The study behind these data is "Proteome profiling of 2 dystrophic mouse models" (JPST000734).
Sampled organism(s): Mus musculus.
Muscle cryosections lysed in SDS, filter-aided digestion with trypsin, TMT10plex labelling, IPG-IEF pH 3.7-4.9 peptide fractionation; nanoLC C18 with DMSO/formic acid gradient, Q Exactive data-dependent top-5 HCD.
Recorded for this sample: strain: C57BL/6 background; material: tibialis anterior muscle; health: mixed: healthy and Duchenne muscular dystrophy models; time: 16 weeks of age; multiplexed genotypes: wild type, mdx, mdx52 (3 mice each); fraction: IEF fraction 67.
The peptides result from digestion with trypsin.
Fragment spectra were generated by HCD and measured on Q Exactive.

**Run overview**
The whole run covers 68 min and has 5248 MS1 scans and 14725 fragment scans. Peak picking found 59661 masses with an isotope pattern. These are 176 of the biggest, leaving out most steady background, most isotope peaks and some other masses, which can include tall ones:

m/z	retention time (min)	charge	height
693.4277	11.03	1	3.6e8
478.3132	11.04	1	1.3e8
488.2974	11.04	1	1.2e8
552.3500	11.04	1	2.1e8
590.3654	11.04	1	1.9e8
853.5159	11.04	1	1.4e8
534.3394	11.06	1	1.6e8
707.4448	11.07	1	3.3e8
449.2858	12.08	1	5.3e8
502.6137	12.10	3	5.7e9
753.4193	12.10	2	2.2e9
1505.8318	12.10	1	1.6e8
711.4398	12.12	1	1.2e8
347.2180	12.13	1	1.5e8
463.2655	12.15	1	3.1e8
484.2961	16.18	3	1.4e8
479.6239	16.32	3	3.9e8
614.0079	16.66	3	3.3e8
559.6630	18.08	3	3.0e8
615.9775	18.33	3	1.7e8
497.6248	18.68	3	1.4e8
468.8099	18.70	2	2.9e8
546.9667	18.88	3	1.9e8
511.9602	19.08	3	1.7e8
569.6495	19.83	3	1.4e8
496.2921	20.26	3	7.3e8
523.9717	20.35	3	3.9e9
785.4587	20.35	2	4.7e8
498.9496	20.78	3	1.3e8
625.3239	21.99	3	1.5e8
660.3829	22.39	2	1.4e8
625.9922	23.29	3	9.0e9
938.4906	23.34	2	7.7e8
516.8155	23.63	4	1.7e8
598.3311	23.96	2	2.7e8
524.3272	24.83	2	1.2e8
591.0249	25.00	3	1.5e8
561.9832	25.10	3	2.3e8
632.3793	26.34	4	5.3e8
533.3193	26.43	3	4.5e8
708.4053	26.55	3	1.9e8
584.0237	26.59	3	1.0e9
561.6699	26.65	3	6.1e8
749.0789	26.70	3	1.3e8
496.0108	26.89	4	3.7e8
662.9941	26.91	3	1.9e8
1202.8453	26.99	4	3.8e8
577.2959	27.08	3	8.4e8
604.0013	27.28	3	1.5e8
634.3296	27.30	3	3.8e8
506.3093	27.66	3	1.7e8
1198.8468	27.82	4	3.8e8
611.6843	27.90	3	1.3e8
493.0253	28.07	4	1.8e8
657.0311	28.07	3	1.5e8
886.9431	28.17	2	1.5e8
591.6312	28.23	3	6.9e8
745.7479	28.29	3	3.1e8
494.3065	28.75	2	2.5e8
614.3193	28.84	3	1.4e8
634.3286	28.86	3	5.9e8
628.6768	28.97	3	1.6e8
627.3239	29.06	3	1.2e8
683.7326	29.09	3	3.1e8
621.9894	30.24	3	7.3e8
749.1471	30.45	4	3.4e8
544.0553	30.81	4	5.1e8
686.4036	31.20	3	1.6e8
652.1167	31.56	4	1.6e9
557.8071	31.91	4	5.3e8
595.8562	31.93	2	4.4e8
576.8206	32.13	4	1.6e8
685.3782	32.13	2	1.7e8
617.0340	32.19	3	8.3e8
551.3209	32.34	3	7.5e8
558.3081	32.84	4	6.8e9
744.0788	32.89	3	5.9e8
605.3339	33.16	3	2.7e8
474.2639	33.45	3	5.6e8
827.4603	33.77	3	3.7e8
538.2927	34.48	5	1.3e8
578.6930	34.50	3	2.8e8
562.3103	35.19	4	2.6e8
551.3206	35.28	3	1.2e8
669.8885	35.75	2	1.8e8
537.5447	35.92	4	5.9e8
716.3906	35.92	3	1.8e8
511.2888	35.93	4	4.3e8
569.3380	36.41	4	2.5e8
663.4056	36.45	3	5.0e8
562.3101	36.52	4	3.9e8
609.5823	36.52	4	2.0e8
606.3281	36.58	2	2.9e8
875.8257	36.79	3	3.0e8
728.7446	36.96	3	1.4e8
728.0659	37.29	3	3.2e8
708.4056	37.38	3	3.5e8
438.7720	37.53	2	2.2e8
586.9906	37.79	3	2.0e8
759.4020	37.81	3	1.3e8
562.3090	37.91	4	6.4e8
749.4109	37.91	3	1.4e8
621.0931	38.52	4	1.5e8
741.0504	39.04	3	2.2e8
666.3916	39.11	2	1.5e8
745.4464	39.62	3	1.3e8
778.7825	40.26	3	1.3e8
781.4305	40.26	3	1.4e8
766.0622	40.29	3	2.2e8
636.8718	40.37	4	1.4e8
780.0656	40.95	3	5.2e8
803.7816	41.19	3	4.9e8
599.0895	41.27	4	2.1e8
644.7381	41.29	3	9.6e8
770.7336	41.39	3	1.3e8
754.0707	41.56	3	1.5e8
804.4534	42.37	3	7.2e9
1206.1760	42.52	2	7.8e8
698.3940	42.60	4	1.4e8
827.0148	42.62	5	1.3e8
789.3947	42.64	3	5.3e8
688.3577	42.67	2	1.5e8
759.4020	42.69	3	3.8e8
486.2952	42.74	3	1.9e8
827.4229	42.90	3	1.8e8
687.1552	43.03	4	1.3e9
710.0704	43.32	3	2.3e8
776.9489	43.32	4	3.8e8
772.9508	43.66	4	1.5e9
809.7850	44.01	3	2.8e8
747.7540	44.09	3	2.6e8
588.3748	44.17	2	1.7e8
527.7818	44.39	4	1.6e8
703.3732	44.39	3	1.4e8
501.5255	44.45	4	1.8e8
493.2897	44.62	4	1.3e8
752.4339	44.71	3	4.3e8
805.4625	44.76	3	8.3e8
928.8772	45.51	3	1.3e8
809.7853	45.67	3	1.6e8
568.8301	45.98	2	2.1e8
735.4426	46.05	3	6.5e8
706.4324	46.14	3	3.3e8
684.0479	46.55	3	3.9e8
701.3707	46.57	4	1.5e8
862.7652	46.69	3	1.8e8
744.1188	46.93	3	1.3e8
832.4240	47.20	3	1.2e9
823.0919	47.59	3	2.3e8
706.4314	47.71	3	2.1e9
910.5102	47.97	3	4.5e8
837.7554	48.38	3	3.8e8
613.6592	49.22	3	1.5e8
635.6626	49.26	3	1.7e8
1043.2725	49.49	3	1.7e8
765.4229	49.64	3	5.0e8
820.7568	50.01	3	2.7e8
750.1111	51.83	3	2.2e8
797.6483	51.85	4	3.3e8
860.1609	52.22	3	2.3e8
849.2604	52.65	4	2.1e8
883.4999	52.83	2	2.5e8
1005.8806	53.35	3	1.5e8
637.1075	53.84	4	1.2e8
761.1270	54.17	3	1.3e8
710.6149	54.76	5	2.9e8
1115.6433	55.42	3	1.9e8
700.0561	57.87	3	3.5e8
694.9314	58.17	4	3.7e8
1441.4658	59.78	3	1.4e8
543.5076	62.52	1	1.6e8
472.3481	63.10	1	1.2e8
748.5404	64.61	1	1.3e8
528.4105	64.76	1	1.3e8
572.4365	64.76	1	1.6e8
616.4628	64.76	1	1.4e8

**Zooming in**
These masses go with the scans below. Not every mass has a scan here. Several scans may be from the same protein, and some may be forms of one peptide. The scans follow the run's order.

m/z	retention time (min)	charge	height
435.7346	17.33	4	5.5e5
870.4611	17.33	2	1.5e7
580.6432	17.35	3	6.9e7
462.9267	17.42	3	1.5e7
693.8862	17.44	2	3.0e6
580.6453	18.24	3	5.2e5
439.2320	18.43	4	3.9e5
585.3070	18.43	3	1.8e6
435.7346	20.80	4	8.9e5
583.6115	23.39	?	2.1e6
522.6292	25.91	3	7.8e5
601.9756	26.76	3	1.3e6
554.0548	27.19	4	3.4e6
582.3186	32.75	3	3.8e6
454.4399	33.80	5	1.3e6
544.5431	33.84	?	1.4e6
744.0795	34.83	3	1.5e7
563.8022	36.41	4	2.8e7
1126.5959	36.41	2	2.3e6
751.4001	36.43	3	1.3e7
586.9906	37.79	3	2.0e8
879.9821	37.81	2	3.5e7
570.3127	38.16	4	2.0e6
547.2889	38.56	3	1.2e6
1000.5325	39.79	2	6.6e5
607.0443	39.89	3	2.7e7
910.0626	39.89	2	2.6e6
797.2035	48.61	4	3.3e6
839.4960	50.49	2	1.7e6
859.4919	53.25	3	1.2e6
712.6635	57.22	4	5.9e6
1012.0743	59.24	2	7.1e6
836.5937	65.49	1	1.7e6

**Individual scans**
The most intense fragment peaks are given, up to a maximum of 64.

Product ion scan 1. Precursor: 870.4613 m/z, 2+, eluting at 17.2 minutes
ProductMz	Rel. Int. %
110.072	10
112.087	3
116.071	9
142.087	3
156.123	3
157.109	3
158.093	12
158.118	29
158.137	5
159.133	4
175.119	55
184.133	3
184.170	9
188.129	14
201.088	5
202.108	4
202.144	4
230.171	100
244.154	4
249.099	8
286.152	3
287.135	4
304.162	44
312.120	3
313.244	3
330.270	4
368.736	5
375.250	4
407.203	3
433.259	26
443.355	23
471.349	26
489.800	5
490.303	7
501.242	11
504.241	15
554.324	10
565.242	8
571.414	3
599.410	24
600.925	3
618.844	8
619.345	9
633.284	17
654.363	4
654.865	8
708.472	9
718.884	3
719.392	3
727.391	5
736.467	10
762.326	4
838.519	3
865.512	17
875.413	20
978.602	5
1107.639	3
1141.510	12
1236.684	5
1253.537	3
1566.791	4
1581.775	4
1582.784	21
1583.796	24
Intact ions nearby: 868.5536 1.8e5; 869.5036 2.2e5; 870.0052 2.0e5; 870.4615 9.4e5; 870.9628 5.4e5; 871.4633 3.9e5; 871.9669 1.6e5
Fragment matches: 110.072 (imm(H)) | 112.087 (imm(R-NH3)) | 157.109 (y1-H2O) | 158.093 (y1-NH3) | 175.119 (y1) | 201.088 (int. EA) | 230.171 (tag ion) | 286.152 (y2-H2O) | 287.135 (y2-NH3) | 304.162 (y2) | 330.270 (a1) | 443.355 (a2) | 471.349 (b2) | 489.800 (b6²⁺) | 504.241 (y4) | 554.324 (b7²⁺) | 571.414 (a3) | 599.410 (b3) | 618.844 (b8²⁺) | 619.345 (b8²⁺+i) | 633.284 (y5) | 654.363 (b9²⁺) | 708.472 (a4) | 718.884 (b10²⁺) | 719.392 (b10²⁺+i) | 736.467 (b4) | 762.326 (y6) | 865.512 (b5) | 875.413 (y7) | 978.602 (b6) | 1107.639 (b7) | 1141.510 (y9) | 1236.684 (b8)
Candidate sequences:
1) [+229.1629]-KIQHELEEAEER, probability 90%

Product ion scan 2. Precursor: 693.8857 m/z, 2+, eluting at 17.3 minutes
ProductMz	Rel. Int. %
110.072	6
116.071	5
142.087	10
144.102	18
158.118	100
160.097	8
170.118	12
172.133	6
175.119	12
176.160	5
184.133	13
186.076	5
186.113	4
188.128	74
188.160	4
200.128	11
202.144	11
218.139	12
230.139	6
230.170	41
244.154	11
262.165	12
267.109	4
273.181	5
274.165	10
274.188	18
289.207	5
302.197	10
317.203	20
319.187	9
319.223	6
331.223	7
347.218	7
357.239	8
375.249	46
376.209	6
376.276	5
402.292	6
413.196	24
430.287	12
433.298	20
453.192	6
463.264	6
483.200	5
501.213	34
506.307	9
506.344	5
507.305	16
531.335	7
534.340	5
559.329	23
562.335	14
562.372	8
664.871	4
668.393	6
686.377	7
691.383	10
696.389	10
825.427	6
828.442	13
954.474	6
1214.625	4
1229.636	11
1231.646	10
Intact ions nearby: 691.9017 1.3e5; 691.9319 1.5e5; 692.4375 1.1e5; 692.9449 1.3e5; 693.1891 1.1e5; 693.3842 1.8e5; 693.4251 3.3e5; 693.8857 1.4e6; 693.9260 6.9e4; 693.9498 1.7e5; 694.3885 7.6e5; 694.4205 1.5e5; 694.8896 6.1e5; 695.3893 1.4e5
Fragment matches: 110.072 (imm(H)) | 230.170 (tag ion) | 289.207 (a1) | 317.203 (b1) | 376.276 (y1) | 402.292 (a2) | 430.287 (b2) | 433.298 (y2) | 531.335 (a3) | 559.329 (b3) | 562.335 (y3) | 668.393 (a4) | 691.383 (y4) | 696.389 (b4) | 825.427 (b5) | 828.442 (y5) | 954.474 (b6)
Candidate sequences:
1) [+229.1629]-SLEHEEGK[+229.1629], probability 99%

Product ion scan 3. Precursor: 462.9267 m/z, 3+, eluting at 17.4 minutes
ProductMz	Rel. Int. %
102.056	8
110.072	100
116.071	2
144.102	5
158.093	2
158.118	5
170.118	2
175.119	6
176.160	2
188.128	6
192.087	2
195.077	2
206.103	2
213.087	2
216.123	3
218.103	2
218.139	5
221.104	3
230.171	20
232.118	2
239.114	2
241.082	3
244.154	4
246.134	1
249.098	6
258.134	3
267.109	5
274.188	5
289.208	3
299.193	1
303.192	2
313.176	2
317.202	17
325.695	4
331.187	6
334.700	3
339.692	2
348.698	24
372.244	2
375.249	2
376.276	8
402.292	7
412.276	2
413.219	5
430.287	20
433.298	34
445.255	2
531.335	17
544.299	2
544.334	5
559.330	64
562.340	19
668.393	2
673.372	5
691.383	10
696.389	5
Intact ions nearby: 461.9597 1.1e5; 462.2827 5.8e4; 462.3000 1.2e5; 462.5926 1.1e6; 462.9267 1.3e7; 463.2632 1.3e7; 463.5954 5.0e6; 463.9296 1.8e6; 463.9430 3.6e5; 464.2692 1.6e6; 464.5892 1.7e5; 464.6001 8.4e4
The same neutral mass as scan 2, at another charge and at about the same time. Shared peaks include that scan's b1, b2, b3, b4, y1, y2, y3 and y4.
Fragment matches: 102.056 (imm(E)) | 110.072 (imm(H)) | 230.171 (tag ion) | 239.114 (int. EH-CO) | 249.098 (int. EH-H2O) | 267.109 (int. EH) | 289.208 (a1) | 317.202 (b1) | 339.692 (b4-H2O²⁺) | 348.698 (b4²⁺) | 376.276 (y1) | 402.292 (a2) | 412.276 (b2-H2O) | 413.219 (b5²⁺) | 430.287 (b2) | 433.298 (y2) | 531.335 (a3) | 544.334 (y3-H2O) | 559.330 (b3) | 562.340 (y3) | 668.393 (a4) | 673.372 (y4-H2O) | 691.383 (y4) | 696.389 (b4)
Candidate sequences:
1) [+229.1629]-SLEHEEGK[+229.1629], probability 99%

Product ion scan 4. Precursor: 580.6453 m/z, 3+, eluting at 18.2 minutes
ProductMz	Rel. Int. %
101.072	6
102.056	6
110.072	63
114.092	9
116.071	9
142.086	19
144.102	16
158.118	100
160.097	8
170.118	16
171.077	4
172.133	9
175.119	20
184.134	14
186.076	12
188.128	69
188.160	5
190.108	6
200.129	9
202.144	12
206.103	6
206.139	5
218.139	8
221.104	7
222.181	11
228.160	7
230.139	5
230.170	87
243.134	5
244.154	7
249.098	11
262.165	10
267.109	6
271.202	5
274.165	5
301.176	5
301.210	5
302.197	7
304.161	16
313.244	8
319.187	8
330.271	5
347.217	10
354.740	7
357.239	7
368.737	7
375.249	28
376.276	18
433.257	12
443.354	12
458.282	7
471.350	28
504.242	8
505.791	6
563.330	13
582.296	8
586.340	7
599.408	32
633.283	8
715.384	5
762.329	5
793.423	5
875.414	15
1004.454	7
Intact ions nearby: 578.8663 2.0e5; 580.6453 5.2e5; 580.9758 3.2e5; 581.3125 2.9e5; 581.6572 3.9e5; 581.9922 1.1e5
Fragment matches: 101.072 (imm(Q)) | 102.056 (imm(E)) | 110.072 (imm(H)) | 175.119 (y1) | 230.170 (tag ion) | 304.161 (y2) | 330.271 (a1) | 368.737 (b4²⁺) | 433.257 (b5²⁺) | 443.354 (a2) | 471.350 (b2) | 504.242 (y4) | 599.408 (b3) | 633.283 (y5) | 762.329 (y6) | 875.414 (y7) | 1004.454 (y8)
Candidate sequences:
1) K[+229.1629]IQHELEEAEER, probability 45%
2) K[+229.1629]LQHELEEAEER, probability 45%

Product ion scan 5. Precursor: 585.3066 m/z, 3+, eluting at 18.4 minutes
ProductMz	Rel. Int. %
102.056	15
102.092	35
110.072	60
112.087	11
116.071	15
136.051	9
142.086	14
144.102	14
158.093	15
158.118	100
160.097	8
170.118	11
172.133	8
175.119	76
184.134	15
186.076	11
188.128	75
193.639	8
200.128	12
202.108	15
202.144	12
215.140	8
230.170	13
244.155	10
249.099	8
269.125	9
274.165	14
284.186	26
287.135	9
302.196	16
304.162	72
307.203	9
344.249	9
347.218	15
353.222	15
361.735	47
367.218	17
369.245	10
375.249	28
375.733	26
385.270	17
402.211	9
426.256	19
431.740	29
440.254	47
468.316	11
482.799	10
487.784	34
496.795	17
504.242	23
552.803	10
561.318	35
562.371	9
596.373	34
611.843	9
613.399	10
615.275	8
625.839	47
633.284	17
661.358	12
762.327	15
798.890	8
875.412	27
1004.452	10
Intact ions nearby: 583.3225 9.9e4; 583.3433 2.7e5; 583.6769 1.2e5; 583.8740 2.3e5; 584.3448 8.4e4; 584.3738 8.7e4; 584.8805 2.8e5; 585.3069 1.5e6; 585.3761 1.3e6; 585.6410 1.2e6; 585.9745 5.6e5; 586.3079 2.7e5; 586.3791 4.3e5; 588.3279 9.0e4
Fragment matches: 102.056 (imm(E)) | 110.072 (imm(H)) | 112.087 (imm(R-NH3)) | 158.093 (y1-NH3) | 175.119 (y1) | 193.639 (b1²⁺) | 230.170 (tag ion) | 287.135 (y2-NH3) | 304.162 (y2) | 307.203 (b3²⁺) | 367.218 (b4-NH3²⁺) | 375.733 (b4²⁺) | 431.740 (b5-NH3²⁺) | 440.254 (b5²⁺) | 468.316 (b2-NH3) | 496.795 (b6²⁺) | 504.242 (y4) | 552.803 (b7-NH3²⁺) | 561.318 (b7²⁺) | 596.373 (b3-NH3) | 613.399 (b3) | 615.275 (y5-H2O) | 625.839 (b8²⁺) | 633.284 (y5) | 661.358 (b9²⁺) | 762.327 (y6) | 875.412 (y7) | 1004.452 (y8)
Candidate sequences:
1) [+229.1629]-RVQHELEEAEER, probability 99%

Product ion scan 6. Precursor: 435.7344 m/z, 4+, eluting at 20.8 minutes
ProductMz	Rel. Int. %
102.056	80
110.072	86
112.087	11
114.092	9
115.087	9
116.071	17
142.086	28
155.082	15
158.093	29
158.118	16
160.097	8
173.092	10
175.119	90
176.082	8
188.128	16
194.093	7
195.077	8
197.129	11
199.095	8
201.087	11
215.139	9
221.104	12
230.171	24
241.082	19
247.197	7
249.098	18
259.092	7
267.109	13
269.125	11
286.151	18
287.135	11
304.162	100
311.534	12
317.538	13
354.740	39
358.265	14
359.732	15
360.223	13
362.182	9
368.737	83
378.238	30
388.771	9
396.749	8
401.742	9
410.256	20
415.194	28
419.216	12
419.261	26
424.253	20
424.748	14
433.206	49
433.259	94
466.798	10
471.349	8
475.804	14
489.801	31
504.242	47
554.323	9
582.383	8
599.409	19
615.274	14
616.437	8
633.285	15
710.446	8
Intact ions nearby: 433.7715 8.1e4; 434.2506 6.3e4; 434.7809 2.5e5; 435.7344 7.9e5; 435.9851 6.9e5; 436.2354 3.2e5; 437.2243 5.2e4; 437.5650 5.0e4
The same neutral mass as scan 1, in a different charge state, but 4 min later. Shared peaks include that scan's b2, b3, b6²⁺, b7²⁺, y1, y2, y4 and y5.
Fragment matches: 102.056 (imm(E)) | 110.072 (imm(H)) | 112.087 (imm(R-NH3)) | 158.093 (y1-NH3) | 173.092 (int. EA-CO) | 175.119 (y1) | 201.087 (int. EA) | 230.171 (tag ion) | 241.082 (int. EE-H2O) | 249.098 (int. HE-H2O) | 259.092 (int. EE) | 267.109 (int. HE) | 286.151 (y2-H2O) | 287.135 (y2-NH3) | 304.162 (y2) | 358.265 (b1) | 359.732 (b4-H2O²⁺) | 360.223 (b4-NH3²⁺) | 368.737 (b4²⁺) | 415.194 (y3-H2O) | 424.253 (b5-H2O²⁺) | 424.748 (b5-NH3²⁺) | 433.206 (y3) | 433.259 (b5²⁺) | 471.349 (b2) | 489.801 (b6²⁺) | 504.242 (y4) | 554.323 (b7²⁺) | 582.383 (b3-NH3) | 599.409 (b3) | 615.274 (y5-H2O) | 633.285 (y5)
Candidate sequences:
1) [+229.1629]-KIQHELEEAEER, probability 80%
2) K[+229.1629]IQHELEEAEER, probability 10%
3) K[+229.1629]LQHELEEAEER, probability 10%

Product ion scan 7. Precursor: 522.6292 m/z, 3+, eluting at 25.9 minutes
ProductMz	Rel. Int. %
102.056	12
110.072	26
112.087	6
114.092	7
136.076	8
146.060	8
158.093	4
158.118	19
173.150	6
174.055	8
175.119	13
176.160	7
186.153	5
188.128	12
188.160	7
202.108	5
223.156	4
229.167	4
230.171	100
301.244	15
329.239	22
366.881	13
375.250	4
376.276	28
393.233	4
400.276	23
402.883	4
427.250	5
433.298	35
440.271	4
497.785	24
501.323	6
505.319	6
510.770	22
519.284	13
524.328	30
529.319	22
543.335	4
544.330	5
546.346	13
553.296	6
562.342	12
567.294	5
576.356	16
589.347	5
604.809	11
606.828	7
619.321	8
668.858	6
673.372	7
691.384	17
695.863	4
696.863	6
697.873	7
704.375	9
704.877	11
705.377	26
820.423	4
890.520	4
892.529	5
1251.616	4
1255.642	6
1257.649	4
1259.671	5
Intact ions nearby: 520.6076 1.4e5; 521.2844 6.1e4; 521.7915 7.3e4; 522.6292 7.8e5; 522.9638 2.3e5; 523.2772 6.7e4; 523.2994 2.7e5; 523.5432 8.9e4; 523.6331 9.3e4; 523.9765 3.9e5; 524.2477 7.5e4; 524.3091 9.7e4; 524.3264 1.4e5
Fragment matches: 102.056 (imm(E)) | 112.087 (imm(R-NH3)) | 230.171 (tag ion) | 301.244 (a1) | 329.239 (b1) | 376.276 (y1) | 400.276 (b2) | 433.298 (y2) | 501.323 (a3) | 510.770 (y6-NH3²⁺) | 519.284 (y6²⁺) | 529.319 (b3) | 544.330 (y3-H2O) | 562.342 (y3) | 567.294 (b7²⁺) | 619.321 (y8²⁺) | 673.372 (y4-H2O) | 691.384 (y4)
Candidate sequences:
1) [+229.1629]-VAEW[+3.9949]REEGK[+229.1629], probability 90%

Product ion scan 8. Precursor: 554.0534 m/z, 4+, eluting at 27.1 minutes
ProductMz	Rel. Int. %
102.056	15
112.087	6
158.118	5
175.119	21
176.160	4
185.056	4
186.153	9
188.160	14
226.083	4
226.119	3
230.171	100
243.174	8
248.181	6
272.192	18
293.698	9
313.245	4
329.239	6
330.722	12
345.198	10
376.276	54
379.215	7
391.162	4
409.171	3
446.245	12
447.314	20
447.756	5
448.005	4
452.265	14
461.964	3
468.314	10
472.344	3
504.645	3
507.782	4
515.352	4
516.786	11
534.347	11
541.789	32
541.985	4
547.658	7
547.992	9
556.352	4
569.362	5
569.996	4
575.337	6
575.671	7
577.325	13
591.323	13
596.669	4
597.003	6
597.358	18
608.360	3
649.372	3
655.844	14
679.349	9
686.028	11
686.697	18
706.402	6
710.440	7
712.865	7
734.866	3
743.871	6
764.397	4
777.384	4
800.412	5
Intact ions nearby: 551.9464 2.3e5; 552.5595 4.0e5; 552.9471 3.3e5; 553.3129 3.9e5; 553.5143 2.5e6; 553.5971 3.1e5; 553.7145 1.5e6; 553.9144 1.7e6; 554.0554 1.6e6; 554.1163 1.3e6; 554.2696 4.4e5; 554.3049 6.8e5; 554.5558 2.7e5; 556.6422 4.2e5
Fragment matches: 102.056 (imm(E)) | 112.087 (imm(R-NH3)) | 175.119 (y1) | 230.171 (tag ion) | 243.174 (b2²⁺) | 329.239 (b1) | 330.722 (y3²⁺) | 452.265 (y5²⁺) | 468.314 (b2-NH3) | 507.782 (y6-H2O²⁺) | 515.352 (y2-NH3) | 516.786 (y6²⁺) | 541.789 (b7²⁺) | 591.323 (b8²⁺) | 597.358 (b3-NH3) | 655.844 (b9²⁺) | 679.349 (y9²⁺) | 710.440 (b4-NH3) | 712.865 (b10²⁺) | 734.866 (y10-H2O²⁺) | 743.871 (y10²⁺) | 777.384 (b11²⁺) | 800.412 (y11²⁺)
Candidate sequences:
1) [+229.1629]-VRELEN[-17.0265]EVENEQK[+229.1629]R, probability 70%

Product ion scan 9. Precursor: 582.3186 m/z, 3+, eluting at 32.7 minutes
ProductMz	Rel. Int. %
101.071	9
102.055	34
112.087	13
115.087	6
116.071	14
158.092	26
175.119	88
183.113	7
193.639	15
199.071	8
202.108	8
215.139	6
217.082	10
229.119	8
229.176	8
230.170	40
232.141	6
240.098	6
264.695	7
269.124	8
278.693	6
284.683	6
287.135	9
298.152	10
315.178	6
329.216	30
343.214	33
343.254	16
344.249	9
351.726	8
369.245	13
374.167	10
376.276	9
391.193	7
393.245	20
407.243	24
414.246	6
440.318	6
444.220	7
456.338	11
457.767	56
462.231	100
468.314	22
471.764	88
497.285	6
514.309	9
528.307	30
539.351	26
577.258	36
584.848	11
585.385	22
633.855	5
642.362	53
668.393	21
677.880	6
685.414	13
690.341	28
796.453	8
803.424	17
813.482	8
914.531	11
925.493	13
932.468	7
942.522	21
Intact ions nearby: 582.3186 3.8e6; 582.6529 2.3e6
Fragment matches: 101.071 (imm(Q)) | 102.055 (imm(E)) | 112.087 (imm(R-NH3)) | 158.092 (y1-NH3) | 175.119 (y1) | 193.639 (b1²⁺) | 199.071 (int. SE-H2O) | 217.082 (int. SE) | 229.119 (int. LD) | 230.170 (tag ion) | 278.693 (b3²⁺) | 287.135 (y2-NH3) | 343.214 (b4²⁺) | 374.167 (y3-NH3) | 391.193 (y3) | 407.243 (b5²⁺) | 444.220 (y4-H2O) | 462.231 (y4) | 468.314 (b2-NH3) | 471.764 (b6²⁺) | 528.307 (b7²⁺) | 539.351 (b3-NH3) | 577.258 (y5) | 584.848 (b8²⁺) | 633.855 (b9-NH3²⁺) | 642.362 (b9²⁺) | 668.393 (b4-NH3) | 677.880 (b10²⁺) | 685.414 (b4) | 690.341 (y6) | 796.453 (b5-NH3) | 803.424 (y7) | 813.482 (b5) | 914.531 (a6) | 925.493 (b6-NH3) | 932.468 (y8) | 942.522 (b6)
Candidate sequences:
1) [+229.1629]-RVAEQELLDASER, probability 99%

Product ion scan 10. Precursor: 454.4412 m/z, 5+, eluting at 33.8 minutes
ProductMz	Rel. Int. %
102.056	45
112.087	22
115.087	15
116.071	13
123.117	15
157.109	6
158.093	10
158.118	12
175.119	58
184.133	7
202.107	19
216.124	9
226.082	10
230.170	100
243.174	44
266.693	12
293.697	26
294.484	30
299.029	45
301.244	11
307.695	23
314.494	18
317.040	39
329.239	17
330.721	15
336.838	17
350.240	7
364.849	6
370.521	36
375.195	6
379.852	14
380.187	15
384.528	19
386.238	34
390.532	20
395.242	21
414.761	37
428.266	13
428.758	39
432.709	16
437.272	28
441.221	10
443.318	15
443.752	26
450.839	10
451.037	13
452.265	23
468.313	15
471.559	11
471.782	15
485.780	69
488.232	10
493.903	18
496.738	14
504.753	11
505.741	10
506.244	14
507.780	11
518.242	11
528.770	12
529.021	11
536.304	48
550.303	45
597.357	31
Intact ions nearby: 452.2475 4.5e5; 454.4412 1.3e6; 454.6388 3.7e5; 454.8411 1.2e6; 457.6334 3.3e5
Fragment matches: 102.056 (imm(E)) | 112.087 (imm(R-NH3)) | 157.109 (y1-H2O) | 158.093 (y1-NH3) | 175.119 (y1) | 230.170 (tag ion) | 243.174 (b2²⁺) | 266.693 (y2²⁺) | 301.244 (a1) | 307.695 (b3²⁺) | 329.239 (b1) | 330.721 (y3²⁺) | 386.238 (y4-H2O²⁺) | 390.532 (y7³⁺) | 395.242 (y4²⁺) | 428.758 (b5²⁺) | 443.752 (y5-NH3²⁺) | 450.839 (precursor-H2O⁵⁺) | 451.037 (precursor-NH3⁵⁺) | 452.265 (y5²⁺) | 468.313 (b2-NH3) | 471.559 (y9³⁺) | 485.780 (b6²⁺) | 550.303 (b7²⁺) | 597.357 (b3-NH3)
Candidate sequences:
1) [+229.1629]-VRELENEVENEQK[+229.1629]R, carrying a potassium ion in place of a proton (+37.956 Da) at an undetermined site, probability 90%

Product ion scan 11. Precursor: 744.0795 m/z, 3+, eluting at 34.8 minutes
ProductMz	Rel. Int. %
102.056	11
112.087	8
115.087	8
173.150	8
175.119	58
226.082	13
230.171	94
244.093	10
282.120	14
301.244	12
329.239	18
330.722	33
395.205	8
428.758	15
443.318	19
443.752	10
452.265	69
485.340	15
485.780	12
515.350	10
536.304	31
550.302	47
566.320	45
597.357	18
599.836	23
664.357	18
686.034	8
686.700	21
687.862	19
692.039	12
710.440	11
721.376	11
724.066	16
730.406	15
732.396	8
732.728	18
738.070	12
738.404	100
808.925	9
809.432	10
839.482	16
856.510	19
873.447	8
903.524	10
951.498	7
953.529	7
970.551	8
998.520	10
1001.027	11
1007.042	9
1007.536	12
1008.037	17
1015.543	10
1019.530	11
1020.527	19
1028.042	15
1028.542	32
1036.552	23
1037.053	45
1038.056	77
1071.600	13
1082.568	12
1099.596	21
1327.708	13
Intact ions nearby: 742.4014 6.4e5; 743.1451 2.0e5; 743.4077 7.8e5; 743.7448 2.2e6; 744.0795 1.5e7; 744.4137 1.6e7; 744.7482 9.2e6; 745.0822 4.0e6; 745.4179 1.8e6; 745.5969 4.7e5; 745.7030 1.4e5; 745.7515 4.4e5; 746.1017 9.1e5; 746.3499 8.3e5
Compared with scan 10, this peptide measures about 37.95 Da lighter. The peaks in common include scan 10's b1, b5²⁺, b6²⁺, b7²⁺, y1, y3²⁺ and y5²⁺.
Fragment matches: 102.056 (imm(E)) | 112.087 (imm(R-NH3)) | 175.119 (y1) | 226.082 (int. EN-H2O) | 230.171 (tag ion) | 244.093 (int. EN) | 301.244 (a1) | 329.239 (b1) | 330.722 (y3²⁺) | 428.758 (b5²⁺) | 443.752 (y5-NH3²⁺) | 452.265 (y5²⁺) | 485.340 (b2) | 485.780 (b6²⁺) | 515.350 (y2-NH3) | 550.302 (b7²⁺) | 566.320 (y7²⁺) | 597.357 (b3-NH3) | 599.836 (b8²⁺) | 664.357 (b9²⁺) | 687.862 (y9²⁺) | 710.440 (b4-NH3) | 721.376 (b10²⁺) | 738.070 (precursor-H2O³⁺) | 738.404 (precursor-NH3³⁺) | 808.925 (y11²⁺) | 809.432 (y11²⁺+i) | 839.482 (b5-NH3) | 856.510 (b5) | 873.447 (y12²⁺) | 903.524 (y5) | 951.498 (y13²⁺) | 953.529 (b6-NH3) | 970.551 (b6) | 1015.543 (y6-NH3) | 1071.600 (a7) | 1082.568 (b7-NH3) | 1099.596 (b7) | 1327.708 (b9)
Candidate sequences:
1) [+229.1629]-VRELENEVENEQK[+229.1629]R, probability 99%

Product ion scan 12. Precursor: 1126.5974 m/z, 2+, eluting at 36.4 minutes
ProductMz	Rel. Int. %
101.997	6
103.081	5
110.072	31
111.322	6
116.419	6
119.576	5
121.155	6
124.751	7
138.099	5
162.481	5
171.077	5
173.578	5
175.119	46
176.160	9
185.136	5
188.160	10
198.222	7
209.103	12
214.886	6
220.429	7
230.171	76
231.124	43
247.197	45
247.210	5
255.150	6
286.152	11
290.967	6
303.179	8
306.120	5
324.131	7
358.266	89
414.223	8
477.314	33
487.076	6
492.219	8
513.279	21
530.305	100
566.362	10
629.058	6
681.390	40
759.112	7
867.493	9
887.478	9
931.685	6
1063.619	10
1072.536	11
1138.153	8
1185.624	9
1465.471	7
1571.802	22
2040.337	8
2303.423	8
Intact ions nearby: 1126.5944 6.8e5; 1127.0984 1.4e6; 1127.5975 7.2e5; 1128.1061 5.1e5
Fragment matches: 110.072 (imm(H)) | 175.119 (y1) | 209.103 (int. HA) | 230.171 (tag ion) | 286.152 (y2-NH3) | 303.179 (y2) | 324.131 (int. HAD) | 358.266 (b1) | 477.314 (b2-H2O) | 513.279 (y4-NH3) | 530.305 (y4) | 566.362 (b3) | 681.390 (b4) | 867.493 (b6) | 1072.536 (y9) | 1185.624 (y10) | 1571.802 (y14)
Candidate sequences:
1) [+229.1629]-KHADSVAELGEQIDNLQR, probability 95%

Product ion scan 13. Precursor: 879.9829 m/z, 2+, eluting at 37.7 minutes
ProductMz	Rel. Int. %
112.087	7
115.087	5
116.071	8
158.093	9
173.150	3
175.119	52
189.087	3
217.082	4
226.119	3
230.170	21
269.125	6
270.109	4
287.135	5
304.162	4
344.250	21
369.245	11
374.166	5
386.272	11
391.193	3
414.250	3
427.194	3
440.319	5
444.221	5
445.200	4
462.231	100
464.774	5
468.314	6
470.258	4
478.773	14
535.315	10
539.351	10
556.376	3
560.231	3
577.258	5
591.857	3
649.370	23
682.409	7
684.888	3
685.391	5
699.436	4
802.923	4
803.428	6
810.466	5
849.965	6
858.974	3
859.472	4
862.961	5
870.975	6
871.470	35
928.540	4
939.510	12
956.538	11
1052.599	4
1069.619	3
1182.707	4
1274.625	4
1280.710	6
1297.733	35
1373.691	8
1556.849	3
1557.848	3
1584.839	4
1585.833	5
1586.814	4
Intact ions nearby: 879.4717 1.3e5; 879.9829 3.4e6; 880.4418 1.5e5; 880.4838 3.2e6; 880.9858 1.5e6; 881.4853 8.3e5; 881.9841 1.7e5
Compared with scan 9, this peptide measures about 14.02 Da heavier. Shared peaks include that scan's y1, y3, y4, y5 and y7. Shifted by that mass, divided by the ion's charge: that scan's b4 to 699.436, b6 to 956.538, b6²⁺ to 478.773, b7²⁺ to 535.315, b8²⁺ to 591.857.
Fragment matches: 112.087 (imm(R-NH3)) | 158.093 (y1-NH3) | 175.119 (y1) | 189.087 (int. SE-CO) | 217.082 (int. SE) | 230.170 (tag ion) | 287.135 (y2-NH3) | 304.162 (y2) | 374.166 (y3-NH3) | 386.272 (b1) | 391.193 (y3) | 444.221 (y4-H2O) | 445.200 (y4-NH3) | 462.231 (y4) | 468.314 (b2-NH3) | 470.258 (b6-NH3²⁺) | 478.773 (b6²⁺) | 535.315 (b7²⁺) | 539.351 (b3-NH3) | 556.376 (b3) | 560.231 (y5-NH3) | 577.258 (y5) | 591.857 (b8²⁺) | 649.370 (b9²⁺) | 682.409 (b4-NH3) | 684.888 (b10²⁺) | 685.391 (b10²⁺+i) | 699.436 (b4) | 803.428 (y7) | 810.466 (b5-NH3) | 870.975 (precursor-H2O²⁺) | 871.470 (precursor-NH3²⁺) | 928.540 (a6) | 939.510 (b6-NH3) | 956.538 (b6) | 1052.599 (b7-NH3) | 1069.619 (b7) | 1182.707 (b8) | 1274.625 (y11) | 1280.710 (b9-NH3) | 1297.733 (b9) | 1373.691 (y12) | 1556.849 (a12) | 1557.848 (a12+i) | 1584.839 (b12) | 1585.833 (b12+i)
Candidate sequences:
1) [+229.1629]-RVAE[+14.0157]QELLDASER, probability 90%

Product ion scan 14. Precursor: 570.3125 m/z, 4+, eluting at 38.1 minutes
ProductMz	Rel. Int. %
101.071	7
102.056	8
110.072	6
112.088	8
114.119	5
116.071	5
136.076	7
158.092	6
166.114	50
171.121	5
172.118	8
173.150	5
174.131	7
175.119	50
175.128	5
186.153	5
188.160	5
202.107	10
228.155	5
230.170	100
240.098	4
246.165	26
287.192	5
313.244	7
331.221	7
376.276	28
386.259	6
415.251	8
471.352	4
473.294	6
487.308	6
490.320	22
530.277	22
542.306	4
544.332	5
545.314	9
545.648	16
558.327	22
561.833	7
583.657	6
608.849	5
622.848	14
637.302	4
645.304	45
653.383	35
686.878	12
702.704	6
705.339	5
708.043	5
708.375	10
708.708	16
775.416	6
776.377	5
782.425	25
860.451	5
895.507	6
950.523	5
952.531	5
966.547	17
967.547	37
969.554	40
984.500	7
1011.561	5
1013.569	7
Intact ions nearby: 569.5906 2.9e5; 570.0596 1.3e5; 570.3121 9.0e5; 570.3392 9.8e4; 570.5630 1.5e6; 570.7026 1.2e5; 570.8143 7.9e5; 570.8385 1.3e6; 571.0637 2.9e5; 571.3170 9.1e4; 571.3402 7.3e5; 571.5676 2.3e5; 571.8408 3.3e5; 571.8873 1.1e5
Fragment matches: 101.071 (imm(Q)) | 102.056 (imm(E)) | 112.088 (imm(R-NH3)) | 158.092 (y1-NH3) | 166.114 (y2²⁺) | 175.119 (y1) | 230.170 (tag ion) | 287.192 (b1) | 331.221 (y2) | 415.251 (b2) | 530.277 (b3) | 542.306 (y4-NH3) | 545.314 (y11³⁺) | 545.648 (y11³⁺+i) | 558.327 (b6²⁺) | 583.657 (y12³⁺) | 622.848 (b7²⁺) | 645.304 (b4) | 686.878 (b8²⁺) | 705.339 (y5-NH3) | 776.377 (y6-NH3) | 860.451 (b11²⁺)
Candidate sequences:
1) [+229.1629]-GQDDLK[+229.1629]EQLAM[+31.9898]VERR, probability 90%

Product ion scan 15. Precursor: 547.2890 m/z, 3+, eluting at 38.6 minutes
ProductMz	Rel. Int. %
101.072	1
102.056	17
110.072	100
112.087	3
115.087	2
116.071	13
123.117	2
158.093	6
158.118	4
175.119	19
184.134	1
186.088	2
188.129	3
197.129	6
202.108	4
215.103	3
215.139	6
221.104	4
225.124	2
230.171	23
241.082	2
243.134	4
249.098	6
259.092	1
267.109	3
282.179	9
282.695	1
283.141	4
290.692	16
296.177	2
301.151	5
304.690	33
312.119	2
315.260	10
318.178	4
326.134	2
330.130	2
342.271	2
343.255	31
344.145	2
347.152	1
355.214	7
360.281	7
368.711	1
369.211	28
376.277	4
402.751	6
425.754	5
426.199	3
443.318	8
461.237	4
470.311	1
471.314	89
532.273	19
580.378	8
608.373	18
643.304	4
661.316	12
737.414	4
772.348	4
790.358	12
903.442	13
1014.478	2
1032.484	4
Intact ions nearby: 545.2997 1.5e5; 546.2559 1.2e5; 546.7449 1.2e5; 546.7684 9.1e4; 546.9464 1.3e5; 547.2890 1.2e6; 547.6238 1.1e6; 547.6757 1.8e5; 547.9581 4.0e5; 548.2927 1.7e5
Fragment matches: 101.072 (imm(Q)) | 102.056 (imm(E)) | 110.072 (imm(H)) | 112.087 (imm(R-NH3)) | 158.093 (y1-NH3) | 175.119 (y1) | 215.103 (int. AE[+14.0157]) | 215.139 (int. EL-CO) | 225.124 (int. EL-H2O) | 230.171 (tag ion) | 241.082 (int. EE-H2O) | 243.134 (int. EL) | 249.098 (int. HE-H2O) | 259.092 (int. EE) | 267.109 (int. HE) | 296.177 (b3-NH3²⁺) | 301.151 (y2-NH3) | 304.690 (b3²⁺) | 312.119 (int. EEA-H2O) | 315.260 (a1) | 318.178 (y2) | 326.134 (int. EAE[+14.0157]-H2O) | 330.130 (int. EEA) | 343.255 (b1) | 344.145 (int. EAE[+14.0157]) | 369.211 (b4²⁺) | 425.754 (b5²⁺) | 443.318 (a2) | 461.237 (y3) | 471.314 (b2) | 532.273 (y4) | 580.378 (a3) | 608.373 (b3) | 643.304 (y5-H2O) | 661.316 (y5) | 737.414 (b4) | 772.348 (y6-H2O) | 790.358 (y6) | 903.442 (y7) | 1014.478 (y8-H2O) | 1032.484 (y8)
Candidate sequences:
1) [+229.1629]-IQHELEEAE[+14.0157]E[+14.0157]R, probability 45%
2) [+229.1629]-LQHELEEAE[+14.0157]E[+14.0157]R, probability 45%

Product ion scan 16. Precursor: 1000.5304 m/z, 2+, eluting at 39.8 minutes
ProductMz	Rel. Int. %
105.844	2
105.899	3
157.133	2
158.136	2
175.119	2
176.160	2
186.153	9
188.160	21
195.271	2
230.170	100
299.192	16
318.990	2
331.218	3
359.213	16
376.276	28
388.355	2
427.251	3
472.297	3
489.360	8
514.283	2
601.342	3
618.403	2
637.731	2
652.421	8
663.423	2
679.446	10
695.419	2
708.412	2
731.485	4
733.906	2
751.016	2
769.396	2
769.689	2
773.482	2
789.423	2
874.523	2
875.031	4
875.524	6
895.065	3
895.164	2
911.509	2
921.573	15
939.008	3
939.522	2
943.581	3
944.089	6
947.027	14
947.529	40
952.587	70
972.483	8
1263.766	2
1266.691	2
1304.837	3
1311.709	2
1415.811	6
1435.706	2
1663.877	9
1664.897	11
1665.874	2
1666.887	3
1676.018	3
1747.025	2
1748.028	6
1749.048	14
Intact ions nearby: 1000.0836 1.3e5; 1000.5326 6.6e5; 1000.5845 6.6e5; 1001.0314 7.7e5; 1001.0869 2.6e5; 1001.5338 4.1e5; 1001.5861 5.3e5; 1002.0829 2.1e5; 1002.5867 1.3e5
Fragment matches: no ion series assigned
Candidate sequences: no reliable match

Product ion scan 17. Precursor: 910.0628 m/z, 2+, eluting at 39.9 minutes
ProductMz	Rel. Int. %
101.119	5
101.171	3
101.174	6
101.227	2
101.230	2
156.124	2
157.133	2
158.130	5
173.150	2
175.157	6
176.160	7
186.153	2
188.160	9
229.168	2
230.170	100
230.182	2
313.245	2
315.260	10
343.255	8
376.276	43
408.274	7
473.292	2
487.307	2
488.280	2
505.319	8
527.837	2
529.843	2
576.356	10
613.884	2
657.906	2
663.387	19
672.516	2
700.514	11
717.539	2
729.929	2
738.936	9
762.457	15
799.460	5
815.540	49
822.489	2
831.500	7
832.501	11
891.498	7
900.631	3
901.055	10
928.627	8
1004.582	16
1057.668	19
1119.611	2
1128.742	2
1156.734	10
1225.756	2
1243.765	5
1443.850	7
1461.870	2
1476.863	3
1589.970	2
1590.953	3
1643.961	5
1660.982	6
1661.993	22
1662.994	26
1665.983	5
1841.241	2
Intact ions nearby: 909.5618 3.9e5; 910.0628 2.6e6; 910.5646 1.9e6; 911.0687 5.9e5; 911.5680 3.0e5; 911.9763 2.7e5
Fragment matches: 230.170 (tag ion) | 315.260 (a1) | 343.255 (b1) | 376.276 (y1) | 473.292 (int. K[+229.1629]D) | 487.307 (y2-H2O) | 505.319 (y2) | 576.356 (y3) | 657.906 (b8²⁺) | 663.387 (y4) | 672.516 (a2) | 700.514 (b2) | 729.929 (y9-H2O²⁺) | 738.936 (y9²⁺) | 762.457 (y5) | 815.540 (b3) | 891.498 (y6) | 900.631 (a4) | 901.055 (precursor-H2O²⁺) | 928.627 (b4) | 1004.582 (y7) | 1057.668 (b5) | 1119.611 (y8) | 1128.742 (a6) | 1156.734 (b6) | 1225.756 (b7-H2O) | 1243.765 (b7) | 1443.850 (b9) | 1476.863 (y9)
Candidate sequences:
1) [+229.1629]-LK[+229.1629]DLEVSAEK[+229.1629], probability 99%

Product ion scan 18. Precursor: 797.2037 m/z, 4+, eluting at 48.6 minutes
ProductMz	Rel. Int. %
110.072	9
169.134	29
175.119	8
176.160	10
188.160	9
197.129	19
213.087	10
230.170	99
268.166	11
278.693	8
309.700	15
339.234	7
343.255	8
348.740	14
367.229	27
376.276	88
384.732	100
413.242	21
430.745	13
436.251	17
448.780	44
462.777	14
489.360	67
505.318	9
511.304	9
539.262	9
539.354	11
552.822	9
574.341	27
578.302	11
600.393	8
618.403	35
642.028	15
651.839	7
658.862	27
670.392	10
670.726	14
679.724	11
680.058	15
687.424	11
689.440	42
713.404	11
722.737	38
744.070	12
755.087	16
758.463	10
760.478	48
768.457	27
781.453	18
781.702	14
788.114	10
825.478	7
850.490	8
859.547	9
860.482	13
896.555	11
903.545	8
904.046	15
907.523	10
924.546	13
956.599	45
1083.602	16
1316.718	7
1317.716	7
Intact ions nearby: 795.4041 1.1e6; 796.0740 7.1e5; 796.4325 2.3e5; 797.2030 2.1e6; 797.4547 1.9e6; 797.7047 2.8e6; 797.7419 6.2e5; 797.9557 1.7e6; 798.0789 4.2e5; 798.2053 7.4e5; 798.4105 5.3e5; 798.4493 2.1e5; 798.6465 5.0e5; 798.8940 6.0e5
Fragment matches: 169.134 (int. VP-CO) | 197.129 (int. VP) | 213.087 (int. PD) | 230.170 (tag ion) | 268.166 (int. PVA) | 278.693 (b3²⁺) | 343.255 (b1) | 376.276 (y1) | 384.732 (b5²⁺) | 413.242 (b6²⁺) | 462.777 (b7²⁺) | 489.360 (y2) | 511.304 (b8²⁺) | 539.354 (b3-NH3) | 600.393 (y3-H2O) | 618.403 (y3) | 689.440 (y4) | 744.070 (b16³⁺) | 760.478 (y5) | 768.457 (b5) | 825.478 (b6) | 859.547 (y6) | 860.482 (b12-H2O²⁺) | 896.555 (a7) | 903.545 (y12²⁺) | 904.046 (y12²⁺+i) | 907.523 (b7-NH3) | 924.546 (b7) | 956.599 (y7) | 1316.718 (b11-CH4SO) | 1317.716 (b11-CH4SO+i)
Candidate sequences:
1) [+229.1629]-LGRPDGVPM[+15.9949]PDK[+229.1629]YSLEPVAAELK[+229.1629], probability 85%
2) [+229.1629]-LGRPDGVPMP[+15.9949]DK[+229.1629]YSLEPVAAELK[+229.1629], probability 15%

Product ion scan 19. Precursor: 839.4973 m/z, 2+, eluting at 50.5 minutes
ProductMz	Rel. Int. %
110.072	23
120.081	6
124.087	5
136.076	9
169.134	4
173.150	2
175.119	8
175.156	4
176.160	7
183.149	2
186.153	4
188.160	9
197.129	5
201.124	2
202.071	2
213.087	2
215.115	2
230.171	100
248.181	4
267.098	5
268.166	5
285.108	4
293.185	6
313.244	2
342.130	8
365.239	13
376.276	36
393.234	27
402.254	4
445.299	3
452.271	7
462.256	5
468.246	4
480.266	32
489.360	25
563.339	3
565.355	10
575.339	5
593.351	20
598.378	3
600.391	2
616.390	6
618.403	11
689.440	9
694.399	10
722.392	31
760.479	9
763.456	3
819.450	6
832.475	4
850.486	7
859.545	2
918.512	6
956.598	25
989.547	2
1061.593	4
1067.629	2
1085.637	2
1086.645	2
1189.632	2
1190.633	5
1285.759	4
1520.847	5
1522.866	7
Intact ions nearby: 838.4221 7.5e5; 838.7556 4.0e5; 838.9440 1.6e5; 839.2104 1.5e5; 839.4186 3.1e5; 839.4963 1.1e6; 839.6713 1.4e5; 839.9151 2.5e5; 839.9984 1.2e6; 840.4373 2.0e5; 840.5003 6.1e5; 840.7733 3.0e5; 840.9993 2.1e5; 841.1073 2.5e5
Relative to scan 18, this peptide measures about 1507.81 Da lighter. The peaks in common include that scan's y1, y2, y3, y4, y5, y6 and y7.
Fragment matches: 136.076 (imm(Y)) | 169.134 (int. PV-CO) | 197.129 (int. PV) | 201.124 (int. SL) | 230.171 (tag ion) | 268.166 (int. PVA) | 365.239 (a1) | 376.276 (y1) | 393.234 (b1) | 452.271 (a2) | 462.256 (b2-H2O) | 468.246 (int. PVAAE) | 480.266 (b2) | 489.360 (y2) | 565.355 (a3) | 575.339 (b3-H2O) | 593.351 (b3) | 600.391 (y3-H2O) | 618.403 (y3) | 689.440 (y4) | 694.399 (a4) | 722.392 (b4) | 760.479 (y5) | 819.450 (b5) | 859.545 (y6) | 918.512 (b6) | 956.598 (y7) | 989.547 (b7) | 1067.629 (y8-H2O) | 1085.637 (y8) | 1086.645 (y8+i) | 1189.632 (b9) | 1285.759 (y10)
Candidate sequences:
1) [+229.1629]-YSLEPVAAELK[+229.1629], probability 99%

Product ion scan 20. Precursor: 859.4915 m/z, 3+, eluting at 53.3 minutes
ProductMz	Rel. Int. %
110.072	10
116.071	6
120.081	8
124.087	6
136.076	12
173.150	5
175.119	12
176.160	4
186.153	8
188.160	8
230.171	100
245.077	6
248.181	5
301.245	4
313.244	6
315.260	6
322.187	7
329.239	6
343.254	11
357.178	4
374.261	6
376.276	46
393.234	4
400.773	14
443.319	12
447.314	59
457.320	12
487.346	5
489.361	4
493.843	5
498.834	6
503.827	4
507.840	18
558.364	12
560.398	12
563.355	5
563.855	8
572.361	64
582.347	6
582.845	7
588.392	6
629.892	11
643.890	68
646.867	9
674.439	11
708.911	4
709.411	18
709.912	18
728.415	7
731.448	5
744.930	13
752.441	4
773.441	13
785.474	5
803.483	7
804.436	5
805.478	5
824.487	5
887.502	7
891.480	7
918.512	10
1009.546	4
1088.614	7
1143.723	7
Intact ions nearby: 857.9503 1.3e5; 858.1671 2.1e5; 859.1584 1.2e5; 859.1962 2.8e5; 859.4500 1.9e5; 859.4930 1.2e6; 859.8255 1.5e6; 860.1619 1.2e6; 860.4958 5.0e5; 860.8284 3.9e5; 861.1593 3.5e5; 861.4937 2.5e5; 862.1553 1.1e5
Fragment matches: 230.171 (tag ion) | 245.077 (int. DE) | 301.245 (a1) | 329.239 (b1) | 357.178 (int. ENI) | 376.276 (y1) | 400.773 (b3²⁺) | 447.314 (y2) | 457.320 (b4²⁺) | 498.834 (b5-H2O²⁺) | 507.840 (b5²⁺) | 560.398 (y3) | 563.355 (b6-H2O²⁺) | 572.361 (b6²⁺) | 643.890 (b7²⁺) | 674.439 (y4) | 709.411 (b8²⁺) | 709.912 (b8²⁺+i) | 744.930 (b9²⁺) | 773.441 (b10²⁺) | 785.474 (y5-H2O) | 803.483 (y5) | 887.502 (b12²⁺) | 918.512 (y6) | 1088.614 (y8) | 1143.723 (b6)
Candidate sequences:
1) [+229.1629]-VK[+229.1629]NLTEE[+14.0157]MAGLDENIAK[+229.1629], probability 90%

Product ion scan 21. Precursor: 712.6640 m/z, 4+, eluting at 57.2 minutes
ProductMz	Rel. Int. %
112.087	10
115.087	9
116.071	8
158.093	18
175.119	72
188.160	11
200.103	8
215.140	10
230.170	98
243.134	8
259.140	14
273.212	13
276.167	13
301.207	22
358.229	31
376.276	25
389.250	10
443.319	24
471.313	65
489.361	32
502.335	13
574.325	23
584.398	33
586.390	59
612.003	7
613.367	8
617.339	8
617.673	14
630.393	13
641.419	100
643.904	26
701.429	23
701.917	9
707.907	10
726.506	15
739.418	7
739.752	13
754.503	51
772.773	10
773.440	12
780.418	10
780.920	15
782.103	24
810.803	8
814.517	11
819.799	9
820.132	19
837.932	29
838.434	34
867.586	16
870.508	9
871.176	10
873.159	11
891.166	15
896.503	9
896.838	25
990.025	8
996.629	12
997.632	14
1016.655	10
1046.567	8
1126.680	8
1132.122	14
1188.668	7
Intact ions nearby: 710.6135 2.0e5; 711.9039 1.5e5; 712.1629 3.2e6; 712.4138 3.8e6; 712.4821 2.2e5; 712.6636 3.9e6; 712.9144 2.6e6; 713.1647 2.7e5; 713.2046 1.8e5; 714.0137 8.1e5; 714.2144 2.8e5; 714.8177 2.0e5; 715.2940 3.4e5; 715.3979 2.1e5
Fragment matches: 112.087 (imm(R-NH3)) | 158.093 (y1-NH3) | 175.119 (y1) | 215.140 (int. TL) | 230.170 (tag ion) | 243.134 (int. LE) | 259.140 (y2-NH3) | 273.212 (a1) | 276.167 (y2) | 301.207 (b1) | 358.229 (b2) | 443.319 (a3) | 471.313 (b3) | 584.398 (b4) | 617.673 (y13³⁺) | 641.419 (b5) | 707.907 (precursor-H2O⁴⁺) | 726.506 (a6) | 754.503 (b6) | 867.586 (b7) | 996.629 (b8) | 997.632 (b8+i) | 1132.122 (y17²⁺) | 1188.668 (y18²⁺)
Candidate sequences:
1) [+229.1629]-AGLLGLLEEMRDEK[+229.1629]LVTLMTR via the M+1 peak, probability 99%

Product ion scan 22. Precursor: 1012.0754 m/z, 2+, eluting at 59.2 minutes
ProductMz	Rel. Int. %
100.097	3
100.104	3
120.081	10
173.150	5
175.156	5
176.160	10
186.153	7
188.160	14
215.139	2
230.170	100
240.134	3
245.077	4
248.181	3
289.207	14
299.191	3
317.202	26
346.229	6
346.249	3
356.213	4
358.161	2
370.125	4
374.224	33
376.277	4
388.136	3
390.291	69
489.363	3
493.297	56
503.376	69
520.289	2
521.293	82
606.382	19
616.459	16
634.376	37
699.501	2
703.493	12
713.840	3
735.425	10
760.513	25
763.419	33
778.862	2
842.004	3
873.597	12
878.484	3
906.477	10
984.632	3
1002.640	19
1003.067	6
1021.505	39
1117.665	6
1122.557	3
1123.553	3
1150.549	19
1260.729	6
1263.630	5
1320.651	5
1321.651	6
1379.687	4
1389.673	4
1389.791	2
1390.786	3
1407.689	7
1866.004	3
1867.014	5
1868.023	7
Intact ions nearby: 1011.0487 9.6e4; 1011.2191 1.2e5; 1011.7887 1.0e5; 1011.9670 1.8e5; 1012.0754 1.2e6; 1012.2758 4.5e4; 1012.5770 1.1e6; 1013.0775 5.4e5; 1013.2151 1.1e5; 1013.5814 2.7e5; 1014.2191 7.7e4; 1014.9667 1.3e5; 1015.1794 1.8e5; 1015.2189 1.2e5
Fragment matches: no ion series assigned
Candidate sequences: no peptide assigned

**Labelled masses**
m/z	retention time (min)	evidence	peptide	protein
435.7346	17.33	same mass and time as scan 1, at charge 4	[+229.1629]-KIQHELEEAEER	Myh4 (or a close relative)
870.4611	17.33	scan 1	[+229.1629]-KIQHELEEAEER	Myh4 (or a close relative)
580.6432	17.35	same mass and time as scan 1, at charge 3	[+229.1629]-KIQHELEEAEER	Myh4 (or a close relative)
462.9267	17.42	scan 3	[+229.1629]-SLEHEEGK[+229.1629]	Myh4 (or a close relative)
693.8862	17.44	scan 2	[+229.1629]-SLEHEEGK[+229.1629]	Myh4 (or a close relative)
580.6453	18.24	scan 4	K[+229.1629]IQHELEEAEER (I or L uncertain)	Myh4 (or a close relative)
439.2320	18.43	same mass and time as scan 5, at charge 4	[+229.1629]-RVQHELEEAEER	a variant or close relative of Myh4
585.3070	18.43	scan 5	[+229.1629]-RVQHELEEAEER	a variant or close relative of Myh4
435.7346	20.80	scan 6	[+229.1629]-KIQHELEEAEER (site uncertain)	Myh4 (or a close relative)
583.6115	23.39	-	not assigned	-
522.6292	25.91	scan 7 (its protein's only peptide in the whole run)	[+229.1629]-VAEW[+3.9949]REEGK[+229.1629]	Ruvbl2 (rests on one peptide)
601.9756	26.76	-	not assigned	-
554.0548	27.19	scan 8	[+229.1629]-VRELEN[-17.0265]EVENEQK[+229.1629]R (uncertain)	Myh4, if the peptide is right
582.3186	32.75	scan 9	[+229.1629]-RVAEQELLDASER	Myh4
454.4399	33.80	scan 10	[+229.1629]-VRELENEVENEQK[+229.1629]R with a potassium ion in place of a proton (+37.956 Da); the site is not settled	Myh4
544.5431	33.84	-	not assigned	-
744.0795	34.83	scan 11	[+229.1629]-VRELENEVENEQK[+229.1629]R	Myh4
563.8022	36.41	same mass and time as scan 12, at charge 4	[+229.1629]-KHADSVAELGEQIDNLQR	Myh4 (or a close relative)
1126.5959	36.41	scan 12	[+229.1629]-KHADSVAELGEQIDNLQR	Myh4 (or a close relative)
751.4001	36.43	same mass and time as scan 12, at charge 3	[+229.1629]-KHADSVAELGEQIDNLQR	Myh4 (or a close relative)
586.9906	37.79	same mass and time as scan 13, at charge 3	[+229.1629]-RVAE[+14.0157]QELLDASER	Myh4
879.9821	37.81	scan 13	[+229.1629]-RVAE[+14.0157]QELLDASER	Myh4
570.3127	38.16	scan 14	[+229.1629]-GQDDLK[+229.1629]EQLAM[+31.9898]VERR	Myh4
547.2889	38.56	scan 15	[+229.1629]-IQHELEEAE[+14.0157]E[+14.0157]R (I or L uncertain)	Myh4 (or a close relative)
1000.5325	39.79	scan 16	not assigned	-
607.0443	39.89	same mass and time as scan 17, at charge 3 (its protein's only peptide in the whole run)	[+229.1629]-LK[+229.1629]DLEVSAEK[+229.1629]	Bag1 (rests on one peptide)
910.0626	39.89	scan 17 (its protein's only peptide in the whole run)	[+229.1629]-LK[+229.1629]DLEVSAEK[+229.1629]	Bag1 (rests on one peptide)
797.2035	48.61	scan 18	[+229.1629]-LGRPDGVPM[+15.9949]PDK[+229.1629]YSLEPVAAELK[+229.1629] (site uncertain)	Pgk1
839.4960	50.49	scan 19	[+229.1629]-YSLEPVAAELK[+229.1629]	Pgk1
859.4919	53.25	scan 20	[+229.1629]-VK[+229.1629]NLTEE[+14.0157]MAGLDENIAK[+229.1629]	Myh4 (or a close relative)
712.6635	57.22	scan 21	[+229.1629]-AGLLGLLEEMRDEK[+229.1629]LVTLMTR via the M+1 peak	a variant or close relative of Myh4
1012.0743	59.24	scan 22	not assigned	-
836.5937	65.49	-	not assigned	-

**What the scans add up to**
- Scans 1, 2, 3, 4, 5, 6, 9, 10, 11, 12, 13, 14, 15, 20 and 21: 10 peptides of Myosin-4 (Myh4, Q5SX39) or of its close relatives. Scan 8 may belong here too.
- Scans 18 and 19: 2 peptides of Phosphoglycerate kinase 1 (Pgk1, P09411). These scans cover residues 64-86 of its 417 residues.